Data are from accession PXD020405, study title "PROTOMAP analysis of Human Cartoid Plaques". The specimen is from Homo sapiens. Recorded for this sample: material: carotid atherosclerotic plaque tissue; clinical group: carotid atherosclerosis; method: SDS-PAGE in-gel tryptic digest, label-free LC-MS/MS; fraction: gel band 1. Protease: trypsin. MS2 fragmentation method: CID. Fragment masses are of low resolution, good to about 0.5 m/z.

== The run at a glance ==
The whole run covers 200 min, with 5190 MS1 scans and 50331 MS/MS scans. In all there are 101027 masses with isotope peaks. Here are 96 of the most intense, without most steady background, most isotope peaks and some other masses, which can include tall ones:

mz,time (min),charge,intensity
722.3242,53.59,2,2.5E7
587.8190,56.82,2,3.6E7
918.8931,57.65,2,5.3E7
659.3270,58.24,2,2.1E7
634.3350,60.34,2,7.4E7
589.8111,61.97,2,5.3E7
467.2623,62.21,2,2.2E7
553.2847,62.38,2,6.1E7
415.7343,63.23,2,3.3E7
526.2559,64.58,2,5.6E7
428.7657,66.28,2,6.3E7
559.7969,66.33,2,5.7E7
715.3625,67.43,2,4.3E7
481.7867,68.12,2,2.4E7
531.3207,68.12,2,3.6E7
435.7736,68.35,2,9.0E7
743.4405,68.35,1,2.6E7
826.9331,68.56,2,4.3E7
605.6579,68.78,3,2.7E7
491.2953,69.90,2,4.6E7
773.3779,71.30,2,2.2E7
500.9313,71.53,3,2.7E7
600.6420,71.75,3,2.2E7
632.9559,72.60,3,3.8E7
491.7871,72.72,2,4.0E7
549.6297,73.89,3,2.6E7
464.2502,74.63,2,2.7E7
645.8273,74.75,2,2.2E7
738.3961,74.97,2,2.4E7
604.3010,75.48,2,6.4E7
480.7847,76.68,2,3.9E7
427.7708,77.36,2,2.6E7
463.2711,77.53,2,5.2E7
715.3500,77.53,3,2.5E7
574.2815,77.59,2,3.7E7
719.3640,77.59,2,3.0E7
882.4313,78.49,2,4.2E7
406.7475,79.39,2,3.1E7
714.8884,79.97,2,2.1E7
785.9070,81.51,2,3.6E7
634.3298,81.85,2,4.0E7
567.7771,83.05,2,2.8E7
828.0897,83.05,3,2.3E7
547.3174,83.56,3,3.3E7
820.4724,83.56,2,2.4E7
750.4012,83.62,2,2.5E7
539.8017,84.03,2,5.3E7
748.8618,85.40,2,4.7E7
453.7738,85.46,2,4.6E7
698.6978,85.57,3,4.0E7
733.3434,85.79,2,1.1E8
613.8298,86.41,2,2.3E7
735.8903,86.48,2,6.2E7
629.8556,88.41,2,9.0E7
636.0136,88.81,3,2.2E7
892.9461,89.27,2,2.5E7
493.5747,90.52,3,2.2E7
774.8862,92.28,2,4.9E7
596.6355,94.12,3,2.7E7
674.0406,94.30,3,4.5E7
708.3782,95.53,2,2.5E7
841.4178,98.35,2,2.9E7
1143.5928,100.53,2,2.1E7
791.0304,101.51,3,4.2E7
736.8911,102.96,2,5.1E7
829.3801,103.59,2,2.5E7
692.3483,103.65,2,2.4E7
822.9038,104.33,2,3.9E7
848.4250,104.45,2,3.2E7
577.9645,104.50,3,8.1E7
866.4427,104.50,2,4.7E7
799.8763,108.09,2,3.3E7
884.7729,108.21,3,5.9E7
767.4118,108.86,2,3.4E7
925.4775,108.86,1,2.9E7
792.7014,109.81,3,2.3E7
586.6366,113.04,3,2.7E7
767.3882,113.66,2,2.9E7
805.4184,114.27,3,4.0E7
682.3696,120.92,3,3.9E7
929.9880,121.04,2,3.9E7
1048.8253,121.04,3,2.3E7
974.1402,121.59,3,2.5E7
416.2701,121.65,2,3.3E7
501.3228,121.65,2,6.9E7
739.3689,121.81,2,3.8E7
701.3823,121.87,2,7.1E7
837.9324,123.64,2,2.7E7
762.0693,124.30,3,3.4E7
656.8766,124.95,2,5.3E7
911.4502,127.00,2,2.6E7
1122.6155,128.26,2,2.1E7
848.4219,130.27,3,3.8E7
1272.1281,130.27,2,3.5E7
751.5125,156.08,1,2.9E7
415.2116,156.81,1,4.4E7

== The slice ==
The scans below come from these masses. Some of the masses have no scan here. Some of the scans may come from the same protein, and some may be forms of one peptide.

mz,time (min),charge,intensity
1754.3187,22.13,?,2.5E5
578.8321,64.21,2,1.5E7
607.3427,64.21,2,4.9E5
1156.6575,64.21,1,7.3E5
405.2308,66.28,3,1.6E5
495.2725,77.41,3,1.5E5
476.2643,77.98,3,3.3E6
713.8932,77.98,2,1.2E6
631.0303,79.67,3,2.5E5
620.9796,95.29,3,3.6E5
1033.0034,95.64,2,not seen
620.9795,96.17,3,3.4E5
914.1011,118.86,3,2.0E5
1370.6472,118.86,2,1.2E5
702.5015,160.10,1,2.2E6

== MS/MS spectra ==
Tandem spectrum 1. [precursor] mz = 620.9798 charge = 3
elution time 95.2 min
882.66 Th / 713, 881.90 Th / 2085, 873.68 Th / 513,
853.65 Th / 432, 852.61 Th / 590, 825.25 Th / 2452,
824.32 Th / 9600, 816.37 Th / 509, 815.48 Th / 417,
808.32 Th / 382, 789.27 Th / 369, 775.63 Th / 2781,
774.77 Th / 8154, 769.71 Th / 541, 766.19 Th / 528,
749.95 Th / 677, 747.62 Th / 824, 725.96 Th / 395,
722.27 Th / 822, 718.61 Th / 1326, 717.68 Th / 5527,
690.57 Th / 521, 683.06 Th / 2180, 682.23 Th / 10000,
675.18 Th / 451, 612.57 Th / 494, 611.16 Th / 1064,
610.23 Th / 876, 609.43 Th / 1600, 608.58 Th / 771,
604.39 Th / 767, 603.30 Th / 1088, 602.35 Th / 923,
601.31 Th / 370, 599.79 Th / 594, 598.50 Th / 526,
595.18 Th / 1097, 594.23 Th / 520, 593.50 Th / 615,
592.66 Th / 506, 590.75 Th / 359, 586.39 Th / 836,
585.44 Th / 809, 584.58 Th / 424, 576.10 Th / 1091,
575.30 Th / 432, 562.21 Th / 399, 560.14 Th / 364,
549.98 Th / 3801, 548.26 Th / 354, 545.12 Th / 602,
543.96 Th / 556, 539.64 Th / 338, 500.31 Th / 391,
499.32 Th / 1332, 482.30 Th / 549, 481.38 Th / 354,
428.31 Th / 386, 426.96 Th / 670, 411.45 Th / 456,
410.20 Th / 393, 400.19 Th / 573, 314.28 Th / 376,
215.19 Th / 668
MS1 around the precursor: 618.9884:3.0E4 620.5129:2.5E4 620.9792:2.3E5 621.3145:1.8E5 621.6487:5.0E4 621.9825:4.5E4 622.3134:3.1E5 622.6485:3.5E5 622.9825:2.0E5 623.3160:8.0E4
Suggested sequence: VDVNAPDVQAPDWH(cam)LK
Certainty: very low, 25%
Next best: VDVNAPDVQAPD(cam)WHLK, very low, 15%
Localization is not certain.
Protein: Neuroblast differentiation-associated protein AHNAK (AHNAK, Q09666), if the peptide is right
Peak labels (first sequence): 215.19 = b2+, 314.28 = b3+, 410.20 = b4-H2O+, 428.31 = b4+, 499.32 = b5+, 500.31 = b5+ iso1, 549.98 = y14+++, 576.10 = y9++, 602.35 = b12-H2O++, 611.16 = b12++, 682.23 = y11++, 717.68 = y12++, 774.77 = y13++, 824.32 = y14++, 881.90 = y15++

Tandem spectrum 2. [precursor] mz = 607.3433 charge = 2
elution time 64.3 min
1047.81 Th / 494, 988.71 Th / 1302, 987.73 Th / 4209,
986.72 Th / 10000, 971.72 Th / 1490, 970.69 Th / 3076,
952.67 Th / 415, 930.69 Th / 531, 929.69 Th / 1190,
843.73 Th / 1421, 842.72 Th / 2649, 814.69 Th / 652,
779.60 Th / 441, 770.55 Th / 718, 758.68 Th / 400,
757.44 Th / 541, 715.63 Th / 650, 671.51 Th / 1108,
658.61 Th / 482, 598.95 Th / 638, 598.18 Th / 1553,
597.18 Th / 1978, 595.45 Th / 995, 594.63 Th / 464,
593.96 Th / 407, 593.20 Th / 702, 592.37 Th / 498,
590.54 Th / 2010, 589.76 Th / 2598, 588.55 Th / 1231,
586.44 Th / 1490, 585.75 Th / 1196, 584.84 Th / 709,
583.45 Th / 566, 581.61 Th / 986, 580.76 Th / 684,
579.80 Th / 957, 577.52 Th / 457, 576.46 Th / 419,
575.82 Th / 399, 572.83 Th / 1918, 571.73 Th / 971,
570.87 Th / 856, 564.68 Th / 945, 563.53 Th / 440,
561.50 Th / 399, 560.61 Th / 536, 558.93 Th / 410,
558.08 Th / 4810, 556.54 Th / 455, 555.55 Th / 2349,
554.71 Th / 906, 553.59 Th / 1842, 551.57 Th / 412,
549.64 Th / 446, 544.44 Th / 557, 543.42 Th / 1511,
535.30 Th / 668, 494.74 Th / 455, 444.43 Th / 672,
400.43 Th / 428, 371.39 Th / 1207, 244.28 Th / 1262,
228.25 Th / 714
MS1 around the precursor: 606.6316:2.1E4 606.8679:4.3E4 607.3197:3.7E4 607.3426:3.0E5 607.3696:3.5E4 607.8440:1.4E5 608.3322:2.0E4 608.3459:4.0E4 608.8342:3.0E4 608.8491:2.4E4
Suggested sequence: VKGD(cam)VDVSLPK
Certainty: low, 45%
Next best: VKGDVD(cam)VSLPK, very low, 30%
Localization is not certain.
Protein: Neuroblast differentiation-associated protein AHNAK (AHNAK, Q09666), if the peptide is right
Peak labels (first sequence): 228.25 = b2+, 244.28 = y2+, 444.43 = y4+, 543.42 = y5+, 544.44 = y5+ iso1, 558.08 = y10++, 658.61 = y6+, 671.51 = b6+, 770.55 = b7+, 929.69 = y8+, 930.69 = y8+ iso1, 952.67 = b9-H2O+, 970.69 = b9+, 971.72 = b9+ iso1, 986.72 = y9+, 987.73 = y9+ iso1

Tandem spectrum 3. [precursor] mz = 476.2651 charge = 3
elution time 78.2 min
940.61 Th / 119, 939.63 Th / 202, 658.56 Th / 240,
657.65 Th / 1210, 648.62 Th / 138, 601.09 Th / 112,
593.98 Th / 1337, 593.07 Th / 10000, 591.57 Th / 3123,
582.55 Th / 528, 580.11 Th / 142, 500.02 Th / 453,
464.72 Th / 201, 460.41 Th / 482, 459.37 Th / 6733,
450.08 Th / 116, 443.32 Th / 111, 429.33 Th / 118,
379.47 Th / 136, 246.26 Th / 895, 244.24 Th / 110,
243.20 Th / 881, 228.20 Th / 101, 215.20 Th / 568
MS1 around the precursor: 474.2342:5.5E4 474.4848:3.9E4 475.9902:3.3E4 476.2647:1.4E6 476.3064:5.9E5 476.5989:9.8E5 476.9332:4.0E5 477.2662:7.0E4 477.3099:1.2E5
Suggested sequence: LEGELKGPELDVK
Certainty: very high, 99%
Protein: Neuroblast differentiation-associated protein AHNAK (AHNAK, Q09666)
Peak labels: 215.20 = a2+, 243.20 = b2+, 246.26 = y2+, 500.02 = y9++, 582.55 = b11-H2O++, 591.57 = b11++, 593.07 = y11++, 657.65 = y12++

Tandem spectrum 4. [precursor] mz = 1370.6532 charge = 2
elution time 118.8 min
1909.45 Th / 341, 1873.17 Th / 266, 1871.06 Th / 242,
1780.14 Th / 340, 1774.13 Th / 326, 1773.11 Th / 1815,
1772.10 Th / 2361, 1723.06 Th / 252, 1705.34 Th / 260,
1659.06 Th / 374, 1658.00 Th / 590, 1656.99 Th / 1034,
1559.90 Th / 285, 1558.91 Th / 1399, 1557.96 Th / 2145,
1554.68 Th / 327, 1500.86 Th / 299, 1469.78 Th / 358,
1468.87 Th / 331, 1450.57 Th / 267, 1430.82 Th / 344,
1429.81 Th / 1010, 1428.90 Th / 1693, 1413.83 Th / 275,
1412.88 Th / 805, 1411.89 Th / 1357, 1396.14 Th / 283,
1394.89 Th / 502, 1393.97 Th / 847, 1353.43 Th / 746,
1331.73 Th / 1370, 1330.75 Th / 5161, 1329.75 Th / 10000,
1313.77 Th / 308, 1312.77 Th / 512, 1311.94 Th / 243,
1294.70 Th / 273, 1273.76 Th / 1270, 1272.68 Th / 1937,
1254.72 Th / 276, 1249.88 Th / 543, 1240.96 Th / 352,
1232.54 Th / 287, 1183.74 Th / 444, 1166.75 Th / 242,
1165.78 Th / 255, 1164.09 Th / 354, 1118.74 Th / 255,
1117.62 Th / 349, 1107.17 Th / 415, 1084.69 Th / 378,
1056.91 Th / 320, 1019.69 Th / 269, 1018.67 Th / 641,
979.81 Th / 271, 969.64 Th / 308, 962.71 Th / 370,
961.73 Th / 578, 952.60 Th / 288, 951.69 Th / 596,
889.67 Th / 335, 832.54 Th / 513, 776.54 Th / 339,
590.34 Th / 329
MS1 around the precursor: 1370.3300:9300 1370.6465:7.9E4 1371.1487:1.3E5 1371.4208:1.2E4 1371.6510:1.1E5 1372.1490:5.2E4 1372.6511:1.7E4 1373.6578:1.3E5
Suggested sequence: LEGDLTGPSVDVEVPDVELE(cam)C(cam)PDAK
Certainty: very low, 35%
Next best: LEGDLTGPSVDVEVPDVE(cam)LEC(cam)PDAK, very low, 30%; LEGDLTGPSVDVEVPDVELEC(cam)PD(cam)AK, very low, 5%
Localization is not certain.
Protein: Neuroblast differentiation-associated protein AHNAK (AHNAK, Q09666), if the peptide is right
Peak labels (first sequence): 590.34 = y5+, 776.54 = y6+, 889.67 = y7+, 951.69 = b10-H2O+, 969.64 = b10+, 979.81 = y17++, 1018.67 = y8+, 1019.69 = y8+ iso1, 1084.69 = b11+, 1107.17 = y20++, 1117.62 = y9+, 1118.74 = y9+ iso1, 1165.78 = b12-H2O+, 1183.74 = b12+, 1249.88 = y23++, 1329.75 = y11+, 1330.75 = y11+ iso1, 1393.97 = b14-H2O+, 1394.89 = b14-H2O+ iso1, 1411.89 = b14+, 1412.88 = b14+ iso1, 1428.90 = y12+, 1429.81 = y12+ iso1, 1557.96 = y13+, 1558.91 = y13+ iso1, 1656.99 = y14+, 1658.00 = y14+ iso1, 1723.06 = b17+, 1772.10 = y15+, 1773.11 = y15+ iso1, 1871.06 = y16+

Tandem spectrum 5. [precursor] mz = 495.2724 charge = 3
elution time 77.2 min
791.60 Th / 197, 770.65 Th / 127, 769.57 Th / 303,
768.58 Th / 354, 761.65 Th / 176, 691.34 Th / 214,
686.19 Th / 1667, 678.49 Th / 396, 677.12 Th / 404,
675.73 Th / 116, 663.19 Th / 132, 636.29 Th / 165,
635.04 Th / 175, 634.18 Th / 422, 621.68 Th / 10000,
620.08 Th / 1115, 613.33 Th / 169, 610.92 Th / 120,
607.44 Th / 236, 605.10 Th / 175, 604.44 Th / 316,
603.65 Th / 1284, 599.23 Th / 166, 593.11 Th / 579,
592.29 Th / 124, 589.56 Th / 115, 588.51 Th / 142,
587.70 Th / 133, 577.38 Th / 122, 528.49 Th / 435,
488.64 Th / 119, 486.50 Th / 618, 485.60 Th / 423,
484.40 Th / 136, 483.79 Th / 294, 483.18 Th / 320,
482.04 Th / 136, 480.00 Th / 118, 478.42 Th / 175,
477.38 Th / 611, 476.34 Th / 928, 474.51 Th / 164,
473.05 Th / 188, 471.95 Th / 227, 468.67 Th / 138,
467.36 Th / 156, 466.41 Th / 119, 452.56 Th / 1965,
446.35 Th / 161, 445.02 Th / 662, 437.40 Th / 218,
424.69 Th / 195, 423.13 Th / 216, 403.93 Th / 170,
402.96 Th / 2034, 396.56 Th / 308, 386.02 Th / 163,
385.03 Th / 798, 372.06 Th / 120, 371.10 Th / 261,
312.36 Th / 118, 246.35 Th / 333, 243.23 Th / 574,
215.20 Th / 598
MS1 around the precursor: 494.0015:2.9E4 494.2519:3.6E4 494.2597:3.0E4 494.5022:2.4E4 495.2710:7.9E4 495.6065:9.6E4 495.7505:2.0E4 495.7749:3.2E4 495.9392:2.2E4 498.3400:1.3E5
Suggested sequence: LEGELKGPELD(cam)VK
Certainty: very low, 25%
Next best: LEGELKGPE(cam)LDVK, very low, 20%; LEGE(cam)LKGPELDVK, very low, 15%
Localization is not certain.
Protein: Neuroblast differentiation-associated protein AHNAK (AHNAK, Q09666), if the peptide is right
Peak labels (first sequence): 243.23 = b2+, 246.35 = y2+, 471.95 = y8++, 528.49 = y9++, 593.11 = y10++, 620.08 = b11++, 621.68 = y11++, 686.19 = y12++

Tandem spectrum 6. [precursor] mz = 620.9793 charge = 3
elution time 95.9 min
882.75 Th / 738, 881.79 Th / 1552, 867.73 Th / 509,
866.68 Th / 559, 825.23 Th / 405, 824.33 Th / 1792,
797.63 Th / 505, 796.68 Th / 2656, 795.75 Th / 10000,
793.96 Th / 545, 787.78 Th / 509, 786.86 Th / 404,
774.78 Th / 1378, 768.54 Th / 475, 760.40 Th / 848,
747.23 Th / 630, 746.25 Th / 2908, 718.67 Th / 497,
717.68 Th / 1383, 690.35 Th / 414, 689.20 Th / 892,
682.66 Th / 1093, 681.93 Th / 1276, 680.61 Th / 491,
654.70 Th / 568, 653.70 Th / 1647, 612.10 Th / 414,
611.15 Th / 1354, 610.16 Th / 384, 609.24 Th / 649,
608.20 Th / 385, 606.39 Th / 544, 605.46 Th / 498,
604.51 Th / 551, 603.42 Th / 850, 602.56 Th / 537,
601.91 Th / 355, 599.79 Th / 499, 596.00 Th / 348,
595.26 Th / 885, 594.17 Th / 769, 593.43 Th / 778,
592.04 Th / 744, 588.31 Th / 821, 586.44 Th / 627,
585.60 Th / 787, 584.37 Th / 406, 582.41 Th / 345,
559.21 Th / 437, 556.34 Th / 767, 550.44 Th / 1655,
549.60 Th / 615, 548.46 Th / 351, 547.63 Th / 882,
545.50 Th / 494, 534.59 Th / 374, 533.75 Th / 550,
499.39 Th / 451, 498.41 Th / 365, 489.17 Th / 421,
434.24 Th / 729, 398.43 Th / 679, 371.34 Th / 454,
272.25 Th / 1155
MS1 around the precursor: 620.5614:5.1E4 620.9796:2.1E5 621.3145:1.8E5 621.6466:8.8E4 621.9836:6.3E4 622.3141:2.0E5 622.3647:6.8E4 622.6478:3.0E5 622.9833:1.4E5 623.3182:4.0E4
Suggested sequence: VDVNAPD(cam)VQAPDWHLK
Certainty: moderate, 65%
Next best: VD(cam)VNAPDVQAPDWHLK, very low, 5%
Localization is not certain.
Protein: Neuroblast differentiation-associated protein AHNAK (AHNAK, Q09666), if the peptide is right
Peak labels (first sequence): 499.39 = b5+, 547.63 = y9++, 588.31 = y15+++, 681.93 = y11++, 717.68 = y12++, 774.78 = y13++, 795.75 = y6+, 796.68 = y6+ iso1, 824.33 = y14++, 881.79 = y15++

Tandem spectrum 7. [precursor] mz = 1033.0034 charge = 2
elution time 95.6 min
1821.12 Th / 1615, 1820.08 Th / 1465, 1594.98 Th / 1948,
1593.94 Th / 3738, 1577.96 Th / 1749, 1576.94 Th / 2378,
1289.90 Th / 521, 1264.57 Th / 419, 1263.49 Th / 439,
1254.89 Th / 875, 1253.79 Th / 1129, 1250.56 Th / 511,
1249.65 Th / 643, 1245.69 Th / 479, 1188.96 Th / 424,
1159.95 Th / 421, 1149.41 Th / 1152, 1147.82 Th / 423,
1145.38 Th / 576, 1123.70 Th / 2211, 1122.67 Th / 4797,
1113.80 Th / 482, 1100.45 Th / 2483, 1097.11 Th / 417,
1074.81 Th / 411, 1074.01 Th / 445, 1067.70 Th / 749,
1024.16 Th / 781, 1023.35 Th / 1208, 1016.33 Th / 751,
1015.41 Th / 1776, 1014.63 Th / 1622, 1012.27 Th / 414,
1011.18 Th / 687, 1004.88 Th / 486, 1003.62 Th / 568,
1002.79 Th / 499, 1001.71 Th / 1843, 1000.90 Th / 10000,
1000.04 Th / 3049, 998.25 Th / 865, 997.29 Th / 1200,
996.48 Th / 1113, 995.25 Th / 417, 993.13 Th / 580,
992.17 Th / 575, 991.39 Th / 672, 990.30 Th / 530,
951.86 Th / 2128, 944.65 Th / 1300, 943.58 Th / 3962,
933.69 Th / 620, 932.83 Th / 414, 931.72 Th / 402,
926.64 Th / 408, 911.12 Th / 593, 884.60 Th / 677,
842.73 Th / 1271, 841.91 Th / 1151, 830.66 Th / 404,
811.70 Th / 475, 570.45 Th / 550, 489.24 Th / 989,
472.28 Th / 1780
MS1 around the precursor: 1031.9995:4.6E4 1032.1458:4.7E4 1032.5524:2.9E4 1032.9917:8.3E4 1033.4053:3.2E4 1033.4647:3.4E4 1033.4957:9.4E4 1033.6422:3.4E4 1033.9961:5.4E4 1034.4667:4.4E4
Suggested sequence: unknown

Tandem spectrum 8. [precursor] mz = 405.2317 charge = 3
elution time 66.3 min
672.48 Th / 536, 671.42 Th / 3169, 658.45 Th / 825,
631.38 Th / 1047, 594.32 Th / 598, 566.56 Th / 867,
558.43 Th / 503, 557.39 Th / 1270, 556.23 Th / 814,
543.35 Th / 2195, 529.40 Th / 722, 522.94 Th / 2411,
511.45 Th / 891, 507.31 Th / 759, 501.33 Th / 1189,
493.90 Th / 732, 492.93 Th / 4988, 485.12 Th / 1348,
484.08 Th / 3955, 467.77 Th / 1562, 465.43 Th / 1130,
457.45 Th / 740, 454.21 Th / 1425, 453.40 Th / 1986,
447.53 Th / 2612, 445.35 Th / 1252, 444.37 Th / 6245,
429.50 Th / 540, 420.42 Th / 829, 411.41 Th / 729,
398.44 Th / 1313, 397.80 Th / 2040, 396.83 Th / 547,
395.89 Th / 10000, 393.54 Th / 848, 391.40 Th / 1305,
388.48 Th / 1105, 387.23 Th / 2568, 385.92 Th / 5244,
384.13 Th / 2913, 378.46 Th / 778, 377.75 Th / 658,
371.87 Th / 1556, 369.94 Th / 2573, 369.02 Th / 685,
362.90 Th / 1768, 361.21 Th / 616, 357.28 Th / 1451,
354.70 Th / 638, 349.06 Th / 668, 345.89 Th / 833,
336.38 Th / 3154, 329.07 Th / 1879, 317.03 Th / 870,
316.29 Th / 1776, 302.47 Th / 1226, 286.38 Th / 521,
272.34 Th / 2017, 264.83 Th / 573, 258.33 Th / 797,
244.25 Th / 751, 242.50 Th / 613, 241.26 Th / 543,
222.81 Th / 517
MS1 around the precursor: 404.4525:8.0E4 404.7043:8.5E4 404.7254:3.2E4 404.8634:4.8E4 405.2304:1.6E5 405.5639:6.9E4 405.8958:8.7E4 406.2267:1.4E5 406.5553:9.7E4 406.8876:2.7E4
Suggested sequence: VKGD(cam)VDVSLPK
Certainty: low, 45%
Next best: (cam)-VKGDVDVSLPK, very low, 20%; VK(cam)GDVDVSLPK, very low, 5%
Localization is not certain.
Protein: Neuroblast differentiation-associated protein AHNAK (AHNAK, Q09666), if the peptide is right
Peak labels (first sequence): 244.25 = y2+, 272.34 = y5++, 336.38 = b6++, 357.28 = y3+, 385.92 = b7++, 444.37 = y4+, 445.35 = y4+ iso1, 465.43 = y8++, 543.35 = y5+, 556.23 = b5+, 658.45 = y6+, 671.42 = b6+, 672.48 = b6+ iso1

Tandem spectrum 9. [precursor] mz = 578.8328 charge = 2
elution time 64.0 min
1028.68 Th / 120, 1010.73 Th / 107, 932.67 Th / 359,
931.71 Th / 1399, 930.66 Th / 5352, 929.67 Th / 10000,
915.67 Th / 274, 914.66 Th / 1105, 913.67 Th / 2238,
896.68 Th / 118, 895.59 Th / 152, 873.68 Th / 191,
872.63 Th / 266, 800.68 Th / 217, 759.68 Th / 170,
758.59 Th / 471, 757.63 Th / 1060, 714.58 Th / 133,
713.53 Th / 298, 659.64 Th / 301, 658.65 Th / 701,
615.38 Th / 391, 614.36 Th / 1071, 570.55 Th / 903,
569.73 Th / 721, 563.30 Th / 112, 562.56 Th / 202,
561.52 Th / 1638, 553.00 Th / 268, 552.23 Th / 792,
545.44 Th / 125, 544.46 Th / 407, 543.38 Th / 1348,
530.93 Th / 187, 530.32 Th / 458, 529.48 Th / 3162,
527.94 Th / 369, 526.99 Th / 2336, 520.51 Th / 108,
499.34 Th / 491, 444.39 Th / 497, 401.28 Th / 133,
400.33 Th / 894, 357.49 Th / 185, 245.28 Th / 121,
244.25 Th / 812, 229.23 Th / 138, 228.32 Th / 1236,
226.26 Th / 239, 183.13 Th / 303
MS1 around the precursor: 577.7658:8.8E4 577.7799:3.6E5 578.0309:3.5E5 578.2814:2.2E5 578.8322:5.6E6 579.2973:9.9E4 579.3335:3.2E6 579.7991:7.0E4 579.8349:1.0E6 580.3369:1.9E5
Suggested sequence: VKGDVDVSLPK
Certainty: very high, 99%
Protein: Neuroblast differentiation-associated protein AHNAK (AHNAK, Q09666)
Peak labels: 226.26 = y2-H2O+, 228.32 = b2+, 244.25 = y2+, 400.33 = b4+, 401.28 = b4+ iso1, 444.39 = y4+, 499.34 = b5+, 529.48 = y10++, 543.38 = y5+, 544.46 = y5+ iso1, 614.36 = b6+, 615.38 = b6+ iso1, 658.65 = y6+, 659.64 = y6+ iso1, 713.53 = b7+, 714.58 = b7+ iso1, 757.63 = y7+, 758.59 = y7+ iso1, 800.68 = b8+, 872.63 = y8+, 873.68 = y8+ iso1, 913.67 = b9+, 914.66 = b9+ iso1, 929.67 = y9+, 930.66 = y9+ iso1

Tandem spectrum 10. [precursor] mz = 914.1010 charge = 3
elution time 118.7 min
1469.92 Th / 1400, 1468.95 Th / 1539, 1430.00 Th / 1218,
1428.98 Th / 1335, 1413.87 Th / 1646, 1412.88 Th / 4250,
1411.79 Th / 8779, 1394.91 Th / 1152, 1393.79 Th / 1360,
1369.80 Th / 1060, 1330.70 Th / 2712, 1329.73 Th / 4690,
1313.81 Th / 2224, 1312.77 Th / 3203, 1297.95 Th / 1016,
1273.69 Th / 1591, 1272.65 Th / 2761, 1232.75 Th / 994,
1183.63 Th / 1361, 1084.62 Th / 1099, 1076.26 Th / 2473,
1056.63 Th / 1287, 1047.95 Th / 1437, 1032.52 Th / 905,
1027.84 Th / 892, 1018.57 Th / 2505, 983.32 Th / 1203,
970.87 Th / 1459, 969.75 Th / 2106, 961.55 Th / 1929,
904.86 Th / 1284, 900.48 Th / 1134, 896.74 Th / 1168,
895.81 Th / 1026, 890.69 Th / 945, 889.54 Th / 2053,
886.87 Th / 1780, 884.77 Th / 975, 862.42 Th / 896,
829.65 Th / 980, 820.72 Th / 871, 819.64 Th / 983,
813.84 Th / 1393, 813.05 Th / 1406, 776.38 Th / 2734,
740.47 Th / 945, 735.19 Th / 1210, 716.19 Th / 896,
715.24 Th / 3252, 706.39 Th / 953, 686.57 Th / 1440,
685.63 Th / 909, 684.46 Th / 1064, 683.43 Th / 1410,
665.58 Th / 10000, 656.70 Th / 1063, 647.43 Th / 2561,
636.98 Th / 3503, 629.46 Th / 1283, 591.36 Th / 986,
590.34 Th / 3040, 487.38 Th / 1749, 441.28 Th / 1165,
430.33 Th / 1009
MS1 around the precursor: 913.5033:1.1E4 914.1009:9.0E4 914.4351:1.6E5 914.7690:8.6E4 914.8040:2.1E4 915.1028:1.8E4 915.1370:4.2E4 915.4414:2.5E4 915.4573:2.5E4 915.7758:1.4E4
Suggested sequence: LEGDLTGPSVDVEVPDVELE(cam)C(cam)PDAK
Certainty: low, 45%
Next best: LEGDLTGPSVDVEVPDVELEC(cam)PD(cam)AK, very low, 25%
Localization is not certain.
Protein: Neuroblast differentiation-associated protein AHNAK (AHNAK, Q09666), if the peptide is right
Peak labels (first sequence): 430.33 = y4+, 590.34 = y5+, 591.36 = y5+ iso1, 629.46 = b6+, 665.58 = y11++, 686.57 = b7+, 715.24 = y12++, 776.38 = y6+, 886.87 = y15++, 889.54 = y7+, 890.69 = y7+ iso1, 969.75 = b10+, 970.87 = b10+ iso1, 983.32 = b19++, 1018.57 = y8+, 1056.63 = y19++ or a11+, 1076.26 = b20++, 1084.62 = b11+, 1183.63 = b12+, 1232.75 = y10+, 1297.95 = b24++, 1312.77 = b13+, 1313.81 = b13+ iso1, 1329.73 = y11+, 1330.70 = y11+ iso1, 1393.79 = b14-H2O+, 1394.91 = b14-H2O+ iso1, 1411.79 = b14+, 1412.88 = b14+ iso1

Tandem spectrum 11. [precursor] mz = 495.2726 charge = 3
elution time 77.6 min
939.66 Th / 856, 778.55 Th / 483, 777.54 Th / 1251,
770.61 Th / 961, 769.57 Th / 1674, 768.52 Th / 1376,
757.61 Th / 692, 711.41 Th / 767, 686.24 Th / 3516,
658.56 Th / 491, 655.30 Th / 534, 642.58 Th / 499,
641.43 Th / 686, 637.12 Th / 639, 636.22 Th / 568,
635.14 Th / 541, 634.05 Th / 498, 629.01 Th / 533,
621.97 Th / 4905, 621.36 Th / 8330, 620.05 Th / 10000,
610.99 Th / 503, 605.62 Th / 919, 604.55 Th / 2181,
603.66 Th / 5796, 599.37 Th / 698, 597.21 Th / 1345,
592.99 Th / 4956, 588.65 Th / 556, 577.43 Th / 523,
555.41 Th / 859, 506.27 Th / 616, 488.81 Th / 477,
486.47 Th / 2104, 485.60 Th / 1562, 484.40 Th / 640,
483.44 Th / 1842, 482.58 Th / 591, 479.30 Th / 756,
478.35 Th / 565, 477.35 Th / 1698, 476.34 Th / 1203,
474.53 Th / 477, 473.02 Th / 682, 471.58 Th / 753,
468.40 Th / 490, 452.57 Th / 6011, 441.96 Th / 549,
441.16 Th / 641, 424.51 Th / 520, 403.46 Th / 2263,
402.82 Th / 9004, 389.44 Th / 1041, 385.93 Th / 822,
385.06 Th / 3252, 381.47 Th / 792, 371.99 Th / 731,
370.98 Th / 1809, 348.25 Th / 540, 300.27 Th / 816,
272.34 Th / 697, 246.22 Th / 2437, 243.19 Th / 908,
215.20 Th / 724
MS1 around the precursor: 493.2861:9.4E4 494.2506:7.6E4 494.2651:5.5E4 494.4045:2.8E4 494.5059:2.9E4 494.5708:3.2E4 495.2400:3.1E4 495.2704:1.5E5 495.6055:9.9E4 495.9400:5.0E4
Against scan 3, the neutral mass is about 57.02 Da heavier. Recurring here: that scan's b2+ and y2+. Moved by the same mass, divided by the ion's charge: scan 3's b11++ to 620.05, y11++ to 621.36, y12++ to 686.24.
Suggested sequence: LEGE(cam)LKGPELDVK
Certainty: moderate, 70%
Next best: LEGELKGPELD(cam)VK, very low, 10%
Localization is not certain.
Protein: Neuroblast differentiation-associated protein AHNAK (AHNAK, Q09666), if the peptide is right
Peak labels (first sequence): 243.19 = b2+, 246.22 = y2+, 272.34 = a3+, 300.27 = b3+, 468.40 = b4-H2O+, 474.53 = y4+, 486.47 = b4+, 592.99 = y10++, 599.37 = b5+, 603.66 = y5+, 604.55 = y5+ iso1, 620.05 = b11++, 621.36 = y11++, 686.24 = y12++, 757.61 = y7+

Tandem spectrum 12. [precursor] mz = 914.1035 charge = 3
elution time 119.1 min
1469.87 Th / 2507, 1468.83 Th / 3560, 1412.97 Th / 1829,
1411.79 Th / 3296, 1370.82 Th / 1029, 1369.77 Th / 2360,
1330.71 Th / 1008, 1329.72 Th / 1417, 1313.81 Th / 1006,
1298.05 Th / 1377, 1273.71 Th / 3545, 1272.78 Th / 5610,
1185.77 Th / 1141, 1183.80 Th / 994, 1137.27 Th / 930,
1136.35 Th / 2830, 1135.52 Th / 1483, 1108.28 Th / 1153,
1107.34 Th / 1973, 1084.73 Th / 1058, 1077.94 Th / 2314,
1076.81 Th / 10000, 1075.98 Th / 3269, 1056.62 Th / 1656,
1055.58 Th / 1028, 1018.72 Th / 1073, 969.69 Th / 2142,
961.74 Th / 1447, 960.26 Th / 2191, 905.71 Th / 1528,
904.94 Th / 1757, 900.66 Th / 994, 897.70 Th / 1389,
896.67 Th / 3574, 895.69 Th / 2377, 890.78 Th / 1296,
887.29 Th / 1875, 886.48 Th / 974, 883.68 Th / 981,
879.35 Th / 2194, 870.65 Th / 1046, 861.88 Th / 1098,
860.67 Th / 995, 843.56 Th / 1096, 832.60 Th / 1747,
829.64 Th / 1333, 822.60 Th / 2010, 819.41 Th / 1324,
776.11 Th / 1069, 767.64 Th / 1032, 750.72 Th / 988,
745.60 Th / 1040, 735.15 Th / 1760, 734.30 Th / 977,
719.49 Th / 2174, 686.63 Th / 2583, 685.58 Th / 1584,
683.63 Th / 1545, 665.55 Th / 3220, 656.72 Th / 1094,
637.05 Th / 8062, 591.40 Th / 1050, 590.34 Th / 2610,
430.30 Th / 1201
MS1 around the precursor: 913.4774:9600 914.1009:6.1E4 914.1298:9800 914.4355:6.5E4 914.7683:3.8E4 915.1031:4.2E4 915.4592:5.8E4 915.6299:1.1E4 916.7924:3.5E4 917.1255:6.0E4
Suggested sequence: LEGDLTGPSVDVE(cam)VPDVELEC(cam)PDAK
Certainty: low, 55%
Next best: LEGDLTGPSVD(cam)VEVPDVELEC(cam)PDAK, very low, 15%
Localization is not certain.
Protein: Neuroblast differentiation-associated protein AHNAK (AHNAK, Q09666), if the peptide is right
Peak labels (first sequence): 430.30 = y4+, 590.34 = y5+, 591.40 = y5+ iso1, 637.05 = y11++, 685.58 = b13++, 686.63 = y12++ or b7+, 719.49 = y6+, 735.15 = b14++, 832.60 = y7+, 870.65 = b9+, 886.48 = y15++, 890.78 = b17++, 961.74 = y8+, 969.69 = b10+, 1056.62 = y19++, 1075.98 = b20++, 1084.73 = b11+, 1107.34 = y20++, 1183.80 = b12+, 1272.78 = y11+, 1273.71 = y11+ iso1, 1298.05 = b24++, 1369.77 = b13+, 1370.82 = b13+ iso1, 1468.83 = b14+, 1469.87 = b14+ iso1

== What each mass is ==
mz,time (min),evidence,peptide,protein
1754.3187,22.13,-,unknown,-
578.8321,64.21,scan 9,VKGDVDVSLPK,AHNAK
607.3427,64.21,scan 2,VKGD(cam)VDVSLPK (only a guess),"AHNAK, if the peptide is right"
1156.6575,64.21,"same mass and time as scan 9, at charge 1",VKGDVDVSLPK,AHNAK
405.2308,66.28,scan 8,VKGD(cam)VDVSLPK (only a guess),"AHNAK, if the peptide is right"
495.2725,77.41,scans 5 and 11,LEGE(cam)LKGPELDVK (uncertain),"AHNAK, if the peptide is right"
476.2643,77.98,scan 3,LEGELKGPELDVK,AHNAK
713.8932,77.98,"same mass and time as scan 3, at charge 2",LEGELKGPELDVK,AHNAK
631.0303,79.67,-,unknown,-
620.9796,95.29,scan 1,VDVNAPDVQAPDWH(cam)LK (only a guess),"AHNAK, if the peptide is right"
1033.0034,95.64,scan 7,unknown,-
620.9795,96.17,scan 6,VDVNAPD(cam)VQAPDWHLK (uncertain),"AHNAK, if the peptide is right"
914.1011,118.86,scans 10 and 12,LEGDLTGPSVDVE(cam)VPDVELEC(cam)PDAK (uncertain),"AHNAK, if the peptide is right"
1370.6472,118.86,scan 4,LEGDLTGPSVDVEVPDVELE(cam)C(cam)PDAK (only a guess),"AHNAK, if the peptide is right"
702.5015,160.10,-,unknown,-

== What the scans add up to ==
- Scans 3 and 9: 2 peptides of Neuroblast differentiation-associated protein AHNAK (AHNAK, Q09666). These scans cover residues 2131-2141 and 2337-2349 of its 5890 residues. Scans 1, 2, 4, 5, 6, 8, 10, 11 and 12 may belong here too.